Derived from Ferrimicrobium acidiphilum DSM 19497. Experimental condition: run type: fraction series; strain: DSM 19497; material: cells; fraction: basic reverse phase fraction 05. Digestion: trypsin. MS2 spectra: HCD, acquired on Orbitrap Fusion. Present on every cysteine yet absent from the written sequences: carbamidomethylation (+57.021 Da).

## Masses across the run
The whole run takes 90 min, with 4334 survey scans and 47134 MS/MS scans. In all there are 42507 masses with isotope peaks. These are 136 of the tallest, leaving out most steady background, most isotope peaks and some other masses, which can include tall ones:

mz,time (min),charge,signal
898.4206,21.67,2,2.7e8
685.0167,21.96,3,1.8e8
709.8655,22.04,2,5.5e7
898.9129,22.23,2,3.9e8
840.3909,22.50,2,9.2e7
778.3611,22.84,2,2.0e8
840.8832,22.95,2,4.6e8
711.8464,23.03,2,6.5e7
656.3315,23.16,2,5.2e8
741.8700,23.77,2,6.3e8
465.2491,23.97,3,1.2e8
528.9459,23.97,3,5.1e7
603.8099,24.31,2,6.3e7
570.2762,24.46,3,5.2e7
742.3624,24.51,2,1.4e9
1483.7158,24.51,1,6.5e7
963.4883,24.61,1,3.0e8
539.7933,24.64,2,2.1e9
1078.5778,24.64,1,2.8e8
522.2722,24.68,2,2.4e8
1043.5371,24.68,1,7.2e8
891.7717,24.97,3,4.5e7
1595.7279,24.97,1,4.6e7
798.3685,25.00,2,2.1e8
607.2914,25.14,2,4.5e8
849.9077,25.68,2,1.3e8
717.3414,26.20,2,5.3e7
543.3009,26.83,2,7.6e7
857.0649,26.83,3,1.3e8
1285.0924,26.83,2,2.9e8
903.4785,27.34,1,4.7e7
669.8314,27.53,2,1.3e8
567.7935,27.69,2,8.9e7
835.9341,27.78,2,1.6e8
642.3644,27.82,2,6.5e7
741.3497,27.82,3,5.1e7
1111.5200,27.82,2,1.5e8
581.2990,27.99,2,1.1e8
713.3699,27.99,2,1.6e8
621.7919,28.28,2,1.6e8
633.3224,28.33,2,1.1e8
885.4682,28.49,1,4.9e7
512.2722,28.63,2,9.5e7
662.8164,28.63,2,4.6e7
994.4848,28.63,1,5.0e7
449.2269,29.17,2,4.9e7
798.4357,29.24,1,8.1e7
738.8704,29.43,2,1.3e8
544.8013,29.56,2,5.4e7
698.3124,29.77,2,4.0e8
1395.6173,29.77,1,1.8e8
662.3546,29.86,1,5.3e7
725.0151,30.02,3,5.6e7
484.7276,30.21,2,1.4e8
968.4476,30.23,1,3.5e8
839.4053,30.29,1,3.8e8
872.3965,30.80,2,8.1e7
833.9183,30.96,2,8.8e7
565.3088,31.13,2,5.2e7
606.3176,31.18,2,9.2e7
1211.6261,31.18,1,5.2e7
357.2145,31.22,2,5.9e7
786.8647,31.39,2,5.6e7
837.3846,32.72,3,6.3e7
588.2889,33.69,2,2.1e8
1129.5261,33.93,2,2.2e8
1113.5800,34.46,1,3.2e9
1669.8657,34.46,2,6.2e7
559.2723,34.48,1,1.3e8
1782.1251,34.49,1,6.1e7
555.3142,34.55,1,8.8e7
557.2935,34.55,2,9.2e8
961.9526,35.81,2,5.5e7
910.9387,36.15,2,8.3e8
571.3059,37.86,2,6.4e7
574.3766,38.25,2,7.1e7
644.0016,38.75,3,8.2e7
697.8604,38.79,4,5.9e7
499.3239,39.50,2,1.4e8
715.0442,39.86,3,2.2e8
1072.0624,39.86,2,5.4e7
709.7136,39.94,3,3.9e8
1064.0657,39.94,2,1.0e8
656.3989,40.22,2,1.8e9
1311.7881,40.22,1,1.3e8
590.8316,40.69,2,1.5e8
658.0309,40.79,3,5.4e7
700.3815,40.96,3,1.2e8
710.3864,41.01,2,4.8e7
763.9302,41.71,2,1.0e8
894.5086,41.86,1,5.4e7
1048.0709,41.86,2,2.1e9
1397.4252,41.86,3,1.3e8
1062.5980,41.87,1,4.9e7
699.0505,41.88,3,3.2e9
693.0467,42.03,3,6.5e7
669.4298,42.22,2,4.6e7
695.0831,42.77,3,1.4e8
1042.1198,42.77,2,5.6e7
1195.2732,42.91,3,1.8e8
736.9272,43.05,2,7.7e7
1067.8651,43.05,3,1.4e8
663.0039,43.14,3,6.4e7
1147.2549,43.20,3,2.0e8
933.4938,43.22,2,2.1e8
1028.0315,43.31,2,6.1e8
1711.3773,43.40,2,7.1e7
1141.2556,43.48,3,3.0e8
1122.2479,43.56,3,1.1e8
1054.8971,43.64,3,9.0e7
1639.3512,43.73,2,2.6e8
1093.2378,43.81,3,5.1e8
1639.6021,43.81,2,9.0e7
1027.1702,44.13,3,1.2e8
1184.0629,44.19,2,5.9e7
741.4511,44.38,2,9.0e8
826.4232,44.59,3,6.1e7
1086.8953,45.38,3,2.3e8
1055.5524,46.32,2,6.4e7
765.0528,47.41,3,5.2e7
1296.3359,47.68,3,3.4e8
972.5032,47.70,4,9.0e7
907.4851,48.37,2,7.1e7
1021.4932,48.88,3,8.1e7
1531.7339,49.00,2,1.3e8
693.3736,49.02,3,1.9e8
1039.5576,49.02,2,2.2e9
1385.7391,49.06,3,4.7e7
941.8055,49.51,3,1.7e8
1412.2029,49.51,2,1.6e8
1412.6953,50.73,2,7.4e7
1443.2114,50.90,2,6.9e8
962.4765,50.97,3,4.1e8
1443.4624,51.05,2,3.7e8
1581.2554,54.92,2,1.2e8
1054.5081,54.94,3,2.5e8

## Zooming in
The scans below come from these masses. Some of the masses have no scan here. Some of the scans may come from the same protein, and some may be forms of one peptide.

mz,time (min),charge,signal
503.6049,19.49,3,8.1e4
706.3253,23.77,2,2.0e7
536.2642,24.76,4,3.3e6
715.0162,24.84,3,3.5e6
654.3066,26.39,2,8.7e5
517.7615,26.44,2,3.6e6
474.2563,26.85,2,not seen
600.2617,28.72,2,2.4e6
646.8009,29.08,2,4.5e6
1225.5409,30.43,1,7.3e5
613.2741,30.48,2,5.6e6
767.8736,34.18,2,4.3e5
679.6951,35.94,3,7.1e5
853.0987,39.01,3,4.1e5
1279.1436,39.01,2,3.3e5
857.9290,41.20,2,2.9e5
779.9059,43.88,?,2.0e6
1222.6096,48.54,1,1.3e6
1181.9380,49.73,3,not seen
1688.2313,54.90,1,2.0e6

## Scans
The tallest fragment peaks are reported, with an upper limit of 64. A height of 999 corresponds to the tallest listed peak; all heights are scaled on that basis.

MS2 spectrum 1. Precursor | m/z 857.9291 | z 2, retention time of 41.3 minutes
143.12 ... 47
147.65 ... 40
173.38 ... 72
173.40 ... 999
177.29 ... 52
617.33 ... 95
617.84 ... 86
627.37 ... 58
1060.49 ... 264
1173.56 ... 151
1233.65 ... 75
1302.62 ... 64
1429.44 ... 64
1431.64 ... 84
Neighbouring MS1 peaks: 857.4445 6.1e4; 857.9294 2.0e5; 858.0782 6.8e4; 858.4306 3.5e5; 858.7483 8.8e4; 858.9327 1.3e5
Rank 1: GILEEIGVDRDEADAL (strong, 90%)
Peak assignments: 1060.49 [y10]; 1173.56 [y11 +I]; 1302.62 [y12 +E]; 1431.64 [y13 +E]; 143.12 [a2]

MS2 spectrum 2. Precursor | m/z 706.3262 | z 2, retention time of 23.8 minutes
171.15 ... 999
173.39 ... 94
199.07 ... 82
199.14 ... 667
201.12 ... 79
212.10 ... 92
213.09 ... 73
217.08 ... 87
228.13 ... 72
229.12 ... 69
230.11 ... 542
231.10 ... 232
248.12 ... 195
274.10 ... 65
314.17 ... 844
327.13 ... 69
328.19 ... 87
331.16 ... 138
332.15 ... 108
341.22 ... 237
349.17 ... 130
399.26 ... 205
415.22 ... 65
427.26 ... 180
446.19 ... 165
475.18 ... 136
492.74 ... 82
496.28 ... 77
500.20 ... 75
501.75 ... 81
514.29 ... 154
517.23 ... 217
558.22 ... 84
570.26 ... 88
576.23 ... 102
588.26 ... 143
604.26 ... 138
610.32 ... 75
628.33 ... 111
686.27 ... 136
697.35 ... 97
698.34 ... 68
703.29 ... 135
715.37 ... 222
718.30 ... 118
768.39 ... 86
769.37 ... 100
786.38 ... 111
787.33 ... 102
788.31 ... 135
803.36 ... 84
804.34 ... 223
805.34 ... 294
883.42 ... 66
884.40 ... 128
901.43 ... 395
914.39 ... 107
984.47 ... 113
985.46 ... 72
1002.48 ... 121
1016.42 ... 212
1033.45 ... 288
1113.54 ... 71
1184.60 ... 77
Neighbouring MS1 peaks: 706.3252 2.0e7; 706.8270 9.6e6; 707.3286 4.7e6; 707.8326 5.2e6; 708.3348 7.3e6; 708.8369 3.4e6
Rank 1: no confident match

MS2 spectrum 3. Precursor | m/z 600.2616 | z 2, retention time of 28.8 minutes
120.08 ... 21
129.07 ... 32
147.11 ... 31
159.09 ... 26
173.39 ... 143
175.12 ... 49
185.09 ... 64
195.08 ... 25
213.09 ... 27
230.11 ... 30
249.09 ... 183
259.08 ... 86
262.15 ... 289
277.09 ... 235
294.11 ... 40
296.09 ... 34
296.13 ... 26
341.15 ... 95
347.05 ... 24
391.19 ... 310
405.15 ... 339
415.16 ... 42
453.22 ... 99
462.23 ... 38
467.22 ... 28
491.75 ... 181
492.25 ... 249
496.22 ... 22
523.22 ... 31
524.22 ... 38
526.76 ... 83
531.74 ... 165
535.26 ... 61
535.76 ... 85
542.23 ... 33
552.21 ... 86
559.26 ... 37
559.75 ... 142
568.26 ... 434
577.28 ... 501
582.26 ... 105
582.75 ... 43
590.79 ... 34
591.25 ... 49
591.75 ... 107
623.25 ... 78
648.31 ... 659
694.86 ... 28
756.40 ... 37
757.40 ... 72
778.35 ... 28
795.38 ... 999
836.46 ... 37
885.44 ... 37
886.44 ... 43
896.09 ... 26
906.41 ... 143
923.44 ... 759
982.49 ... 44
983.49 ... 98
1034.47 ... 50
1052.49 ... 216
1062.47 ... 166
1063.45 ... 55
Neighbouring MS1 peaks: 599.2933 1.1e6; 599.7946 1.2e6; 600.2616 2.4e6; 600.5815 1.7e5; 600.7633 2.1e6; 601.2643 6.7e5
Rank 1: M(ox)EQFAWESR (very strong, 99%)
Peak assignments: 175.12 [y1 +R]; 262.15 [y2 +S]; 391.19 [y3 +E]; 577.28 [y4 +W]; 648.31 [y5 +A]; 795.38 [y6 +F]; 923.44 [y7 +Q]; 1052.49 [y8 +E]; 277.09 [b2 +M(ox)E]; 405.15 [b3 +Q]; 552.21 [b4 +F]; 623.25 [b5 +A]; 778.35 [y6-NH3]; 906.41 [y7-NH3]; 453.22 [y7-H2O++]; 1034.47 [y8-H2O]; 213.09 [b2-CH4SO]; 259.08 [b2-H2O]; 341.15 [b3-CH4SO]; 559.26 [b5-CH4SO]; 249.09 [a2]; 524.22 [a4]; 568.26 [p-CH4SO++]; 591.75 [p-NH3++]; 120.08 [immonium F]; 159.09 [immonium W]

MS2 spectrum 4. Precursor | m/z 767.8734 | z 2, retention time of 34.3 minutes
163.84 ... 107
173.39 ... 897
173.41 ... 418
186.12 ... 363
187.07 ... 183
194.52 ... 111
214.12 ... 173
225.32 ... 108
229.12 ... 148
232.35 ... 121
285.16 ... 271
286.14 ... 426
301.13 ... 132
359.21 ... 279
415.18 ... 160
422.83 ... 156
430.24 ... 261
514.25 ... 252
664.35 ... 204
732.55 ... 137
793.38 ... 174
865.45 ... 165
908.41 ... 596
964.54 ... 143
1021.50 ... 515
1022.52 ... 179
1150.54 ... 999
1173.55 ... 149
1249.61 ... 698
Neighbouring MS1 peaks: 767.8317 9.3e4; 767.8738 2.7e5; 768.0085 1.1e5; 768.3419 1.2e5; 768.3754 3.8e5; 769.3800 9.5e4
Rank 1: DAVVEIDESFAPSR (very strong, 99%)
Peak assignments: 359.21 [y3 +PSR]; 430.24 [y4 +A]; 664.35 [y6 +SF]; 793.38 [y7 +E]; 908.41 [y8 +D]; 1021.50 [y9 +I]; 1150.54 [y10 +E]; 1249.61 [y11 +V]; 187.07 [b2 +DA]; 286.14 [b3 +V]; 514.25 [b5 +VE]

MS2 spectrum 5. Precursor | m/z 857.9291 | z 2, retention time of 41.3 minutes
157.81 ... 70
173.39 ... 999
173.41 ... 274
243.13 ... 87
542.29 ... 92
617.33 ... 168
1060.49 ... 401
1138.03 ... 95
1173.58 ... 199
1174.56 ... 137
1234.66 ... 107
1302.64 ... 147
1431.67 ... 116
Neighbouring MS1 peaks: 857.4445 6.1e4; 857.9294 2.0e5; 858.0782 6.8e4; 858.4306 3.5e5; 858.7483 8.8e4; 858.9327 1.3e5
Rank 1: GILEEIGVDRDEADAL (strong, 90%)
Peak assignments: 1060.49 [y10]; 1173.58 [y11 +I]; 1431.67 [y13 +EE]; 542.29 [b5]

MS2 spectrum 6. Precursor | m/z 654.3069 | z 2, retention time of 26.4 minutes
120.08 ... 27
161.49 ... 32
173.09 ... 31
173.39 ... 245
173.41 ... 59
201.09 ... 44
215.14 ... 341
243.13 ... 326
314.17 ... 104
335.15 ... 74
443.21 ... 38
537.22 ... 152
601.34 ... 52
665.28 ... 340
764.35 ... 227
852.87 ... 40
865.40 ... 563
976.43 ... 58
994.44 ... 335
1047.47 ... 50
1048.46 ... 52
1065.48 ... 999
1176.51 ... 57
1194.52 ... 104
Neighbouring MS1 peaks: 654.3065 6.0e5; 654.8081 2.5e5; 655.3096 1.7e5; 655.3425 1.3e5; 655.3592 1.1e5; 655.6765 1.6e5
Rank 1: LEAETVQW(ox)CR (strong, 90%)
Peak assignments: 335.15 [y2 +CR]; 537.22 [y3 +W(ox)]; 665.28 [y4 +Q]; 764.35 [y5 +V]; 865.40 [y6 +T]; 994.44 [y7 +E]; 1065.48 [y8 +A]; 1194.52 [y9 +E]; 243.13 [b2 +LE]; 314.17 [b3 +A]; 443.21 [b4 +E]; 976.43 [y7-H2O]; 1047.47 [y8-H2O]; 1048.46 [y8-NH3]; 1176.51 [y9-H2O]; 215.14 [a2]; 173.09 [int EA-CO]; 201.09 [int EA]

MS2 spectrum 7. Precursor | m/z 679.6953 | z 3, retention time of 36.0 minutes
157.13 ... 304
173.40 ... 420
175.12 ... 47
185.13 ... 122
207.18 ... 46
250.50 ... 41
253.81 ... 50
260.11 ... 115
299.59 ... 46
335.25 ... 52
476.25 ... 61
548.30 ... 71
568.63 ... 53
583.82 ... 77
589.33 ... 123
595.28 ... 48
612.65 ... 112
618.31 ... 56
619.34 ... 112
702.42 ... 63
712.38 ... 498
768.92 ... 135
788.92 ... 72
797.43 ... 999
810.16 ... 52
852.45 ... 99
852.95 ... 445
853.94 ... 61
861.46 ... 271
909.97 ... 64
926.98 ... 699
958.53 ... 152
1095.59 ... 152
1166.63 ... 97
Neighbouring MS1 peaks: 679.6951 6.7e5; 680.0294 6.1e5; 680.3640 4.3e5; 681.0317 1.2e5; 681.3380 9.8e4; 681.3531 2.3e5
Rank 1: AIMQGIWAAHQQILATER (very strong, 99%)
Peak assignments: 175.12 [y1 +R]; 476.25 [y4 +ATE]; 589.33 [y5 +L]; 702.42 [y6 +I]; 958.53 [y8 +QQ]; 1095.59 [y9 +H]; 548.30 [y9++]; 1166.63 [y10 +A]; 583.82 [y10++]; 619.34 [y11++ +A]; 712.38 [y12++ +W]; 768.92 [y13++ +I]; 797.43 [y14++ +G]; 861.46 [y15++ +Q]; 926.98 [y16++ +M]; 185.13 [b2 +AI]; 788.92 [y14-NH3++]; 852.45 [y15-H2O++]; 852.95 [y15-NH3++]; 157.13 [a2]; 260.11 [int MQ]

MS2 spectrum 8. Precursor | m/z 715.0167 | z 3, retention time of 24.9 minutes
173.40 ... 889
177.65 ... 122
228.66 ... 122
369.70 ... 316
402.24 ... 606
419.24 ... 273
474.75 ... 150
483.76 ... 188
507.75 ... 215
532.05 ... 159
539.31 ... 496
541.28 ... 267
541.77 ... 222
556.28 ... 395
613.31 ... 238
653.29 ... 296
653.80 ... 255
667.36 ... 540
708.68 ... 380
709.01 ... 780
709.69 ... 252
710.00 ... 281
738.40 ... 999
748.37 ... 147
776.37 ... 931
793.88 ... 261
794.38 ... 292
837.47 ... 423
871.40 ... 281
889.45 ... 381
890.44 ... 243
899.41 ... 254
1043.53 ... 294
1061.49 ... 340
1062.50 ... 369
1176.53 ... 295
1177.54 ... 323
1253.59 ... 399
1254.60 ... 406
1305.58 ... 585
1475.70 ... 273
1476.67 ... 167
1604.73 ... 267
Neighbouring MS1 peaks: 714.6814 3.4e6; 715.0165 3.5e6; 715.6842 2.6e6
Rank 1: IRGNDGYIGDDEVAQHGIGR at M+1 (very strong, 99%)
Peak assignments: 402.24 [y4]; 539.31 [y5 +H]; 667.36 [y6 +Q]; 738.40 [y7 +A]; 369.70 [y7++]; 837.47 [y8 +V]; 419.24 [y8++]; 483.76 [y9++ +E]; 541.28 [y10++ +D]; 1253.59 [y12 +GD]; 793.88 [y15++ +GYI]; 556.28 [b5]; 613.31 [b6 +G]; 776.37 [b7 +Y]; 889.45 [b8 +I]; 1061.49 [b10 +GD]; 1176.53 [b11 +D]; 1305.58 [b12 +E]; 653.29 [b12++]; 1475.70 [b14 +VA]; 899.41 [b17++ +QHG]; 474.75 [y9-H2O++]; 748.37 [a7]; 708.68 [p-H2O+++]; 709.01 [p-NH3+++]; 794.38 [y15++ M+1]; 1062.50 [b10 M+1]; 1177.54 [b11 M+1]; 1254.60 [y12 M+1]

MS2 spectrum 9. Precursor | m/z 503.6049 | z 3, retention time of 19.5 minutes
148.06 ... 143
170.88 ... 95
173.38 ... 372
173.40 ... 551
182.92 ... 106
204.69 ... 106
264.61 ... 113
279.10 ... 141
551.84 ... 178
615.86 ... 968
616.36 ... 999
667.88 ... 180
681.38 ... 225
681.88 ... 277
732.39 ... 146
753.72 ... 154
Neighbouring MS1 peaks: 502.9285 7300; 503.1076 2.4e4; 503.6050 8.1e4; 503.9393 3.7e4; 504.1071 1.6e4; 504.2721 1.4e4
Rank 1: RRPAKPQAPVEME (weak, 60%)
Peak assignments: 148.06 [y1 +E]; 279.10 [y2 +M]; 615.86 [b11++]; 681.38 [b12++ +M]; 616.36 [b11++ M+1]; 681.88 [b12++ M+1]

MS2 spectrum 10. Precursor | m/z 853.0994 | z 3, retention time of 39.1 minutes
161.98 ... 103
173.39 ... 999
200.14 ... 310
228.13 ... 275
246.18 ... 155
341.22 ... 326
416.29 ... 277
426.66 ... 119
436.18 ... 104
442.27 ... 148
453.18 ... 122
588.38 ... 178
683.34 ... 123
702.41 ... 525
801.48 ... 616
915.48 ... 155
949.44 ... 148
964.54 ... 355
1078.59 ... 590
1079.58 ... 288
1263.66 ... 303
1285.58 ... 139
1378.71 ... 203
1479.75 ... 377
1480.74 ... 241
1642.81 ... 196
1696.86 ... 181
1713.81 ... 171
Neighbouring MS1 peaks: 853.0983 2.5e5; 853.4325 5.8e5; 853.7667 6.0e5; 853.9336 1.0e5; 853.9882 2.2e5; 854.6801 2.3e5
Rank 1: NLLTSESVAYTN(deam)GQNYVNATGLVK (strong, 95%)
Peak assignments: 246.18 [y2 +VK]; 416.29 [y4 +GL]; 588.38 [y6 +AT]; 702.41 [y7 +N]; 801.48 [y8 +V]; 964.54 [y9 +Y]; 1078.59 [y10 +N]; 1263.66 [y12 +GQ]; 1378.71 [y13 +N(deam)]; 1479.75 [y14 +T]; 1642.81 [y15 +Y]; 228.13 [b2 +NL]; 341.22 [b3 +L]; 442.27 [b4 +T]; 915.48 [b9]; 200.14 [a2]

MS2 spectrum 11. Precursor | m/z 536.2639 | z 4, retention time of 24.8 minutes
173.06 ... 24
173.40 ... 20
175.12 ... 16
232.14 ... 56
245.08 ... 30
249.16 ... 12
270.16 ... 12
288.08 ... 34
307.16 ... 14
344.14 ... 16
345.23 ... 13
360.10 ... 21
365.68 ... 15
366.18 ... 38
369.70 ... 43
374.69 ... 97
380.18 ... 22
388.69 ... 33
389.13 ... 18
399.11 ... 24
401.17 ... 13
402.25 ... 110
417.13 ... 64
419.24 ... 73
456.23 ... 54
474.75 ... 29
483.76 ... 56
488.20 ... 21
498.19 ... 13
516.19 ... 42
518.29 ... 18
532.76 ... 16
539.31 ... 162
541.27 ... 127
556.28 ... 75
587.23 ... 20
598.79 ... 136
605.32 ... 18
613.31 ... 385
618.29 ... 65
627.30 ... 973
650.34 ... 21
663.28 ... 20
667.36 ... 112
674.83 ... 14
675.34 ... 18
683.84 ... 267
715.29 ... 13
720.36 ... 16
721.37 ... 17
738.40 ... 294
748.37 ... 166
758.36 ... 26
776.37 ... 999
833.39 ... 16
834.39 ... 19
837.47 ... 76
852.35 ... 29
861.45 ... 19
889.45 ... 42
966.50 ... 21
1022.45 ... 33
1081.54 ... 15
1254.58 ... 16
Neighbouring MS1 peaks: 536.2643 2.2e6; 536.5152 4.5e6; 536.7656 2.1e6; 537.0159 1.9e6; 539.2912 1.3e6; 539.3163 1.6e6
Rank 1: IRGNDGYIGDDEVAQHGIGR (very strong, 99%)
Peak assignments: 175.12 [y1 +R]; 232.14 [y2 +G]; 345.23 [y3 +I]; 402.25 [y4 +G]; 539.31 [y5 +H]; 270.16 [y5++]; 667.36 [y6 +Q]; 738.40 [y7 +A]; 369.70 [y7++]; 837.47 [y8 +V]; 419.24 [y8++]; 483.76 [y9++ +E]; 1081.54 [y10 +D]; 541.27 [y10++]; 598.79 [y11++ +D]; 627.30 [y12++ +G]; 683.84 [y13++ +I]; 456.23 [y13+++]; 556.28 [b5]; 613.31 [b6 +G]; 307.16 [b6++]; 776.37 [b7 +Y]; 388.69 [b7++]; 889.45 [b8 +I]; 650.34 [y6-NH3]; 721.37 [y7-NH3]; 474.75 [y9-H2O++]; 532.76 [y10-NH3++]; 618.29 [y12-H2O++]; 674.83 [y13-H2O++]; 758.36 [b7-H2O]; 380.18 [b7-NH3++]; 748.37 [a7]; 861.45 [a8]; 173.06 [int DG]; 245.08 [int DE]; 288.08 [int GDD]; 360.10 [int DDE]; 401.17 [int IGDD]; 417.13 [int GDDE]; 675.34 [y13-H2O++ M+1]

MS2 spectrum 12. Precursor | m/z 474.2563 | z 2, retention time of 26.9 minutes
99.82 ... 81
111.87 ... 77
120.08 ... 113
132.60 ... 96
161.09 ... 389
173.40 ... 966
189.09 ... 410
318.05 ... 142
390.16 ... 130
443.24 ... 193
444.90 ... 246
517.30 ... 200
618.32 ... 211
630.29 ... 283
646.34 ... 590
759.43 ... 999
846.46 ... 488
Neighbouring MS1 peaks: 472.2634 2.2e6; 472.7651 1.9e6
Rank 1: TSLEDLAAK (very strong, 99%)
Peak assignments: 517.30 [y5]; 646.34 [y6 +E]; 759.43 [y7 +L]; 846.46 [y8 +S]; 189.09 [b2 +TS]; 161.09 [a2]

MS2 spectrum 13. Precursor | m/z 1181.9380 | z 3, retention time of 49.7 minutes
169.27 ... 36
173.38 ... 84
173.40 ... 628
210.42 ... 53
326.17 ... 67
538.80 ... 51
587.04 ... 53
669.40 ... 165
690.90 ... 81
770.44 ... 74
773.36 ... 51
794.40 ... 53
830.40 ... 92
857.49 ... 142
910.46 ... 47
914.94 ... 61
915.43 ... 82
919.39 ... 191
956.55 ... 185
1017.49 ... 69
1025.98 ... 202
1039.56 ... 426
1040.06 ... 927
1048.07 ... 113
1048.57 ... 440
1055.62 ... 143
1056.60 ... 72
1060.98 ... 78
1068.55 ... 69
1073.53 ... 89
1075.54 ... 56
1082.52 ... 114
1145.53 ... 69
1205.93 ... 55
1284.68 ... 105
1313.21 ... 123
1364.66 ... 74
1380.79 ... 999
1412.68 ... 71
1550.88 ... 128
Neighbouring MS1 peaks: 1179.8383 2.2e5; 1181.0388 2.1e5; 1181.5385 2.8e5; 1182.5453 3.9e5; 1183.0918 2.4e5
Rank 1: SFHFDVADPGASSNLLSTFGIPDIVVSTPAINVR (strong, 90%)
Peak assignments: 669.40 [y6]; 770.44 [y7 +T]; 857.49 [y8 +S]; 956.55 [y9 +V]; 1055.62 [y10 +V]; 1380.79 [y13 +PDI]; 690.90 [y13++]; 1550.88 [y15 +GI]; 1056.60 [y20++]; 1313.21 [y26++]; 919.39 [b8]; 773.36 [b15++]; 1025.98 [b20++]; 1082.52 [b21++ +I]; 914.94 [b18-H2O++]; 326.17 [int IPD]

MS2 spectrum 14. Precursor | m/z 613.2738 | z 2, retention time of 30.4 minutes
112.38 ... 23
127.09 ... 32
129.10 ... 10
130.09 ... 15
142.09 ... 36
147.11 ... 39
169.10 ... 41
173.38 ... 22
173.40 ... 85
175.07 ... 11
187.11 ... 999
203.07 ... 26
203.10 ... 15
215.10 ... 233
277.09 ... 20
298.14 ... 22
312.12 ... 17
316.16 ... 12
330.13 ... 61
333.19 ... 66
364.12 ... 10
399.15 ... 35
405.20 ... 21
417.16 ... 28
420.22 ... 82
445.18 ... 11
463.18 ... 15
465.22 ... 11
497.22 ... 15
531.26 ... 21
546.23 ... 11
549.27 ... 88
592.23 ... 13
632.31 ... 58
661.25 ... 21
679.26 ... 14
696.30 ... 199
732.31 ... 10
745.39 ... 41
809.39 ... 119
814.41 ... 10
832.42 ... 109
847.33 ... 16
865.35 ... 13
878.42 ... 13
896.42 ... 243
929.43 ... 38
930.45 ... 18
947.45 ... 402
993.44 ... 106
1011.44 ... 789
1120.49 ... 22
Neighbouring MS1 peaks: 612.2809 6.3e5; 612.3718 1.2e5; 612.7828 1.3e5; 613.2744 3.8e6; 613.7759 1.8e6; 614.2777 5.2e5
Rank 1: DVDSLM(ox)ESWK (very strong, 99%)
Peak assignments: 147.11 [y1 +K]; 333.19 [y2 +W]; 420.22 [y3 +S]; 549.27 [y4 +E]; 696.30 [y5 +M(ox)]; 809.39 [y6 +L]; 405.20 [y6++]; 896.42 [y7 +S]; 1011.44 [y8 +D]; 215.10 [b2 +DV]; 330.13 [b3 +D]; 417.16 [b4 +S]; 129.10 [y1-H2O]; 130.09 [y1-NH3]; 531.26 [y4-H2O]; 632.31 [y5-CH4SO]; 745.39 [y6-CH4SO]; 832.42 [y7-CH4SO]; 878.42 [y7-H2O]; 947.45 [y8-CH4SO]; 993.44 [y8-H2O]; 497.22 [y8-H2O++]; 312.12 [b3-H2O]; 399.15 [b4-H2O]; 187.11 [a2]; 175.07 [int DS-CO]; 203.07 [int DS]; 277.09 [int M(ox)E]; 364.12 [int M(ox)ES]; 463.18 [int DSLM(ox)]

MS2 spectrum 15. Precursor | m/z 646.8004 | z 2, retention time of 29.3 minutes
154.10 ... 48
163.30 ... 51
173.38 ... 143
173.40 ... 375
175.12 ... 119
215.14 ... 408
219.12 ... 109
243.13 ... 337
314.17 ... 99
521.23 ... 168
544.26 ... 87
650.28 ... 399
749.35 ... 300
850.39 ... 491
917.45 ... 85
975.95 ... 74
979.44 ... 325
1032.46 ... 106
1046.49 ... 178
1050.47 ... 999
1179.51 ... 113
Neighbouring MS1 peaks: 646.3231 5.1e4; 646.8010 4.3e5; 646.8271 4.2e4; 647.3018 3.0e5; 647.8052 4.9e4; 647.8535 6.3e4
Relative to scan 6, the neutral mass is about 15.01 Da lighter. Shared peaks include that scan's b2 and b3. Moved by the same mass: that scan's y4 to 650.28, y5 to 749.35, y6 to 850.39, y7 to 979.44, y8 to 1050.47.
Rank 1: LEAETVQ(deam)WCR (very strong, 99%)
Peak assignments: 175.12 [y1 +R]; 521.23 [y3 +WC]; 650.28 [y4 +Q(deam)]; 749.35 [y5 +V]; 850.39 [y6 +T]; 979.44 [y7 +E]; 1050.47 [y8 +A]; 1179.51 [y9 +E]; 243.13 [b2 +LE]; 314.17 [b3 +A]; 544.26 [b5 +ET]; 1032.46 [y8-H2O]; 215.14 [a2]

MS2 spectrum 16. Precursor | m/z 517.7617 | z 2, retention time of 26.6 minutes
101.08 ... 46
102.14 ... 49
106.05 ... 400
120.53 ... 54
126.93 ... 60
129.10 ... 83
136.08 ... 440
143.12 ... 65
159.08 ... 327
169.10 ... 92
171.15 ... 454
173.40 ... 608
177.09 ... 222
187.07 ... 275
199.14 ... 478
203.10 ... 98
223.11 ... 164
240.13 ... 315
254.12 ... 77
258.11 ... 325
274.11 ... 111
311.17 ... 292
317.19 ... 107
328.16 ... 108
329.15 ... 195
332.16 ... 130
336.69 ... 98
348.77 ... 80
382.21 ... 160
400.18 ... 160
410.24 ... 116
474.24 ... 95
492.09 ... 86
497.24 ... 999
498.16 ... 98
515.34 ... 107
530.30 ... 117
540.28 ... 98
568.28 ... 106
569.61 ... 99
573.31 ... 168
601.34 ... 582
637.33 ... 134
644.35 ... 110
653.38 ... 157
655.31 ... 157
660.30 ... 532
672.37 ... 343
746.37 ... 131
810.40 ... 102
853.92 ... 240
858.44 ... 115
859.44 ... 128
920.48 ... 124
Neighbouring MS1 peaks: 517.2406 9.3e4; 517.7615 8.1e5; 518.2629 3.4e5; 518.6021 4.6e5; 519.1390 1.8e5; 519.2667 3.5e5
Rank 1: unidentified

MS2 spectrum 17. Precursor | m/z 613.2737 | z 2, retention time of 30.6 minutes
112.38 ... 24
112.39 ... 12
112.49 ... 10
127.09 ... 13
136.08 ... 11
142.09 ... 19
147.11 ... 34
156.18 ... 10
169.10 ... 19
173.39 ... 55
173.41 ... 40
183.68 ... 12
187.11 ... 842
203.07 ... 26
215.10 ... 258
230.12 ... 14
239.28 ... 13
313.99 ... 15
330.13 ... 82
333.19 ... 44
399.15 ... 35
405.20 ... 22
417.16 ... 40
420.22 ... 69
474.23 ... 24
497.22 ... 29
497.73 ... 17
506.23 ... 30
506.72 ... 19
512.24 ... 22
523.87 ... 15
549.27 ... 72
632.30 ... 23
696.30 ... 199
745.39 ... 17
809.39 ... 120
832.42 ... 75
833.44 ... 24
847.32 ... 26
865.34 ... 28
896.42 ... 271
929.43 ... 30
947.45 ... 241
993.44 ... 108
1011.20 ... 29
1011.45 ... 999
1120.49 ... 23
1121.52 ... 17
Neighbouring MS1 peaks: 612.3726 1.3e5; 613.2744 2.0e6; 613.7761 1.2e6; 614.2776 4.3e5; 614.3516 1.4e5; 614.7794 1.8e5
Same precursor as scan 14 and at about the same time. Recurring here: that scan's y2, y3, y4, y5, y6, y6++, y7 and y8.
Rank 1: DVDSLM(ox)ESWK (very strong, 99%)
Peak assignments: 147.11 [y1 +K]; 333.19 [y2 +W]; 420.22 [y3 +S]; 549.27 [y4 +E]; 696.30 [y5 +M(ox)]; 809.39 [y6 +L]; 405.20 [y6++]; 896.42 [y7 +S]; 1011.45 [y8 +D]; 506.23 [y8++]; 215.10 [b2 +DV]; 330.13 [b3 +D]; 417.16 [b4 +S]; 632.30 [y5-CH4SO]; 745.39 [y6-CH4SO]; 832.42 [y7-CH4SO]; 947.45 [y8-CH4SO]; 993.44 [y8-H2O]; 474.23 [y8-CH4SO++]; 497.22 [y8-H2O++]; 399.15 [b4-H2O]; 187.11 [a2]; 203.07 [int DS]

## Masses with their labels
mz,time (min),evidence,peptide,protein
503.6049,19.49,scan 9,RRPAKPQAPVEME (uncertain),"rng, if the peptide is right"
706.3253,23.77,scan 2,unlabelled,-
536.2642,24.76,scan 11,IRGNDGYIGDDEVAQHGIGR,menB1
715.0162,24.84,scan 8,IRGNDGYIGDDEVAQHGIGR at M+1,menB1
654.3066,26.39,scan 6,LEAETVQW(ox)CR,menB1
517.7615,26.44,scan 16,unlabelled,-
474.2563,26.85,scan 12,TSLEDLAAK,smc3
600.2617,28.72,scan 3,M(ox)EQFAWESR,menB1
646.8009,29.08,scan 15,LEAETVQ(deam)WCR,menB1
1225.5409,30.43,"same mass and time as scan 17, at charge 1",DVDSLM(ox)ESWK,rng
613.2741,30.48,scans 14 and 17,DVDSLM(ox)ESWK,rng
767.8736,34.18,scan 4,DAVVEIDESFAPSR,smc3
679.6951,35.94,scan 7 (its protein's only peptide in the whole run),AIMQGIWAAHQQILATER,tal (rests on one peptide)
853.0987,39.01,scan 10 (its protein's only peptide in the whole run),NLLTSESVAYTN(deam)GQNYVNATGLVK,epsG (rests on one peptide)
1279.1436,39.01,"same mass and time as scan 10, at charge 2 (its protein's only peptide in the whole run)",NLLTSESVAYTN(deam)GQNYVNATGLVK,epsG (rests on one peptide)
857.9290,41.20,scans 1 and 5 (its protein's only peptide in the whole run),GILEEIGVDRDEADAL,fldA (rests on one peptide)
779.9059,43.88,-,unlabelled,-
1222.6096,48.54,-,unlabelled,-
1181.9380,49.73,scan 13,SFHFDVADPGASSNLLSTFGIPDIVVSTPAINVR,fabG4
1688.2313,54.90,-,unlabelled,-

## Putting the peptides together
- Scans 3, 6, 8, 11 and 15: 3 peptides of 1,4-dihydroxy-2-naphthoyl-CoA synthase (menB1, A0A0D8FU93). These scans cover residues 1-9, 79-98 and 203-212 of its 278 residues.
- Scans 4 and 12: 2 peptides of Chromosome partition protein Smc (smc3, A0A0D8FR47). These scans cover residues 635-643 and 768-781 of its 883 residues.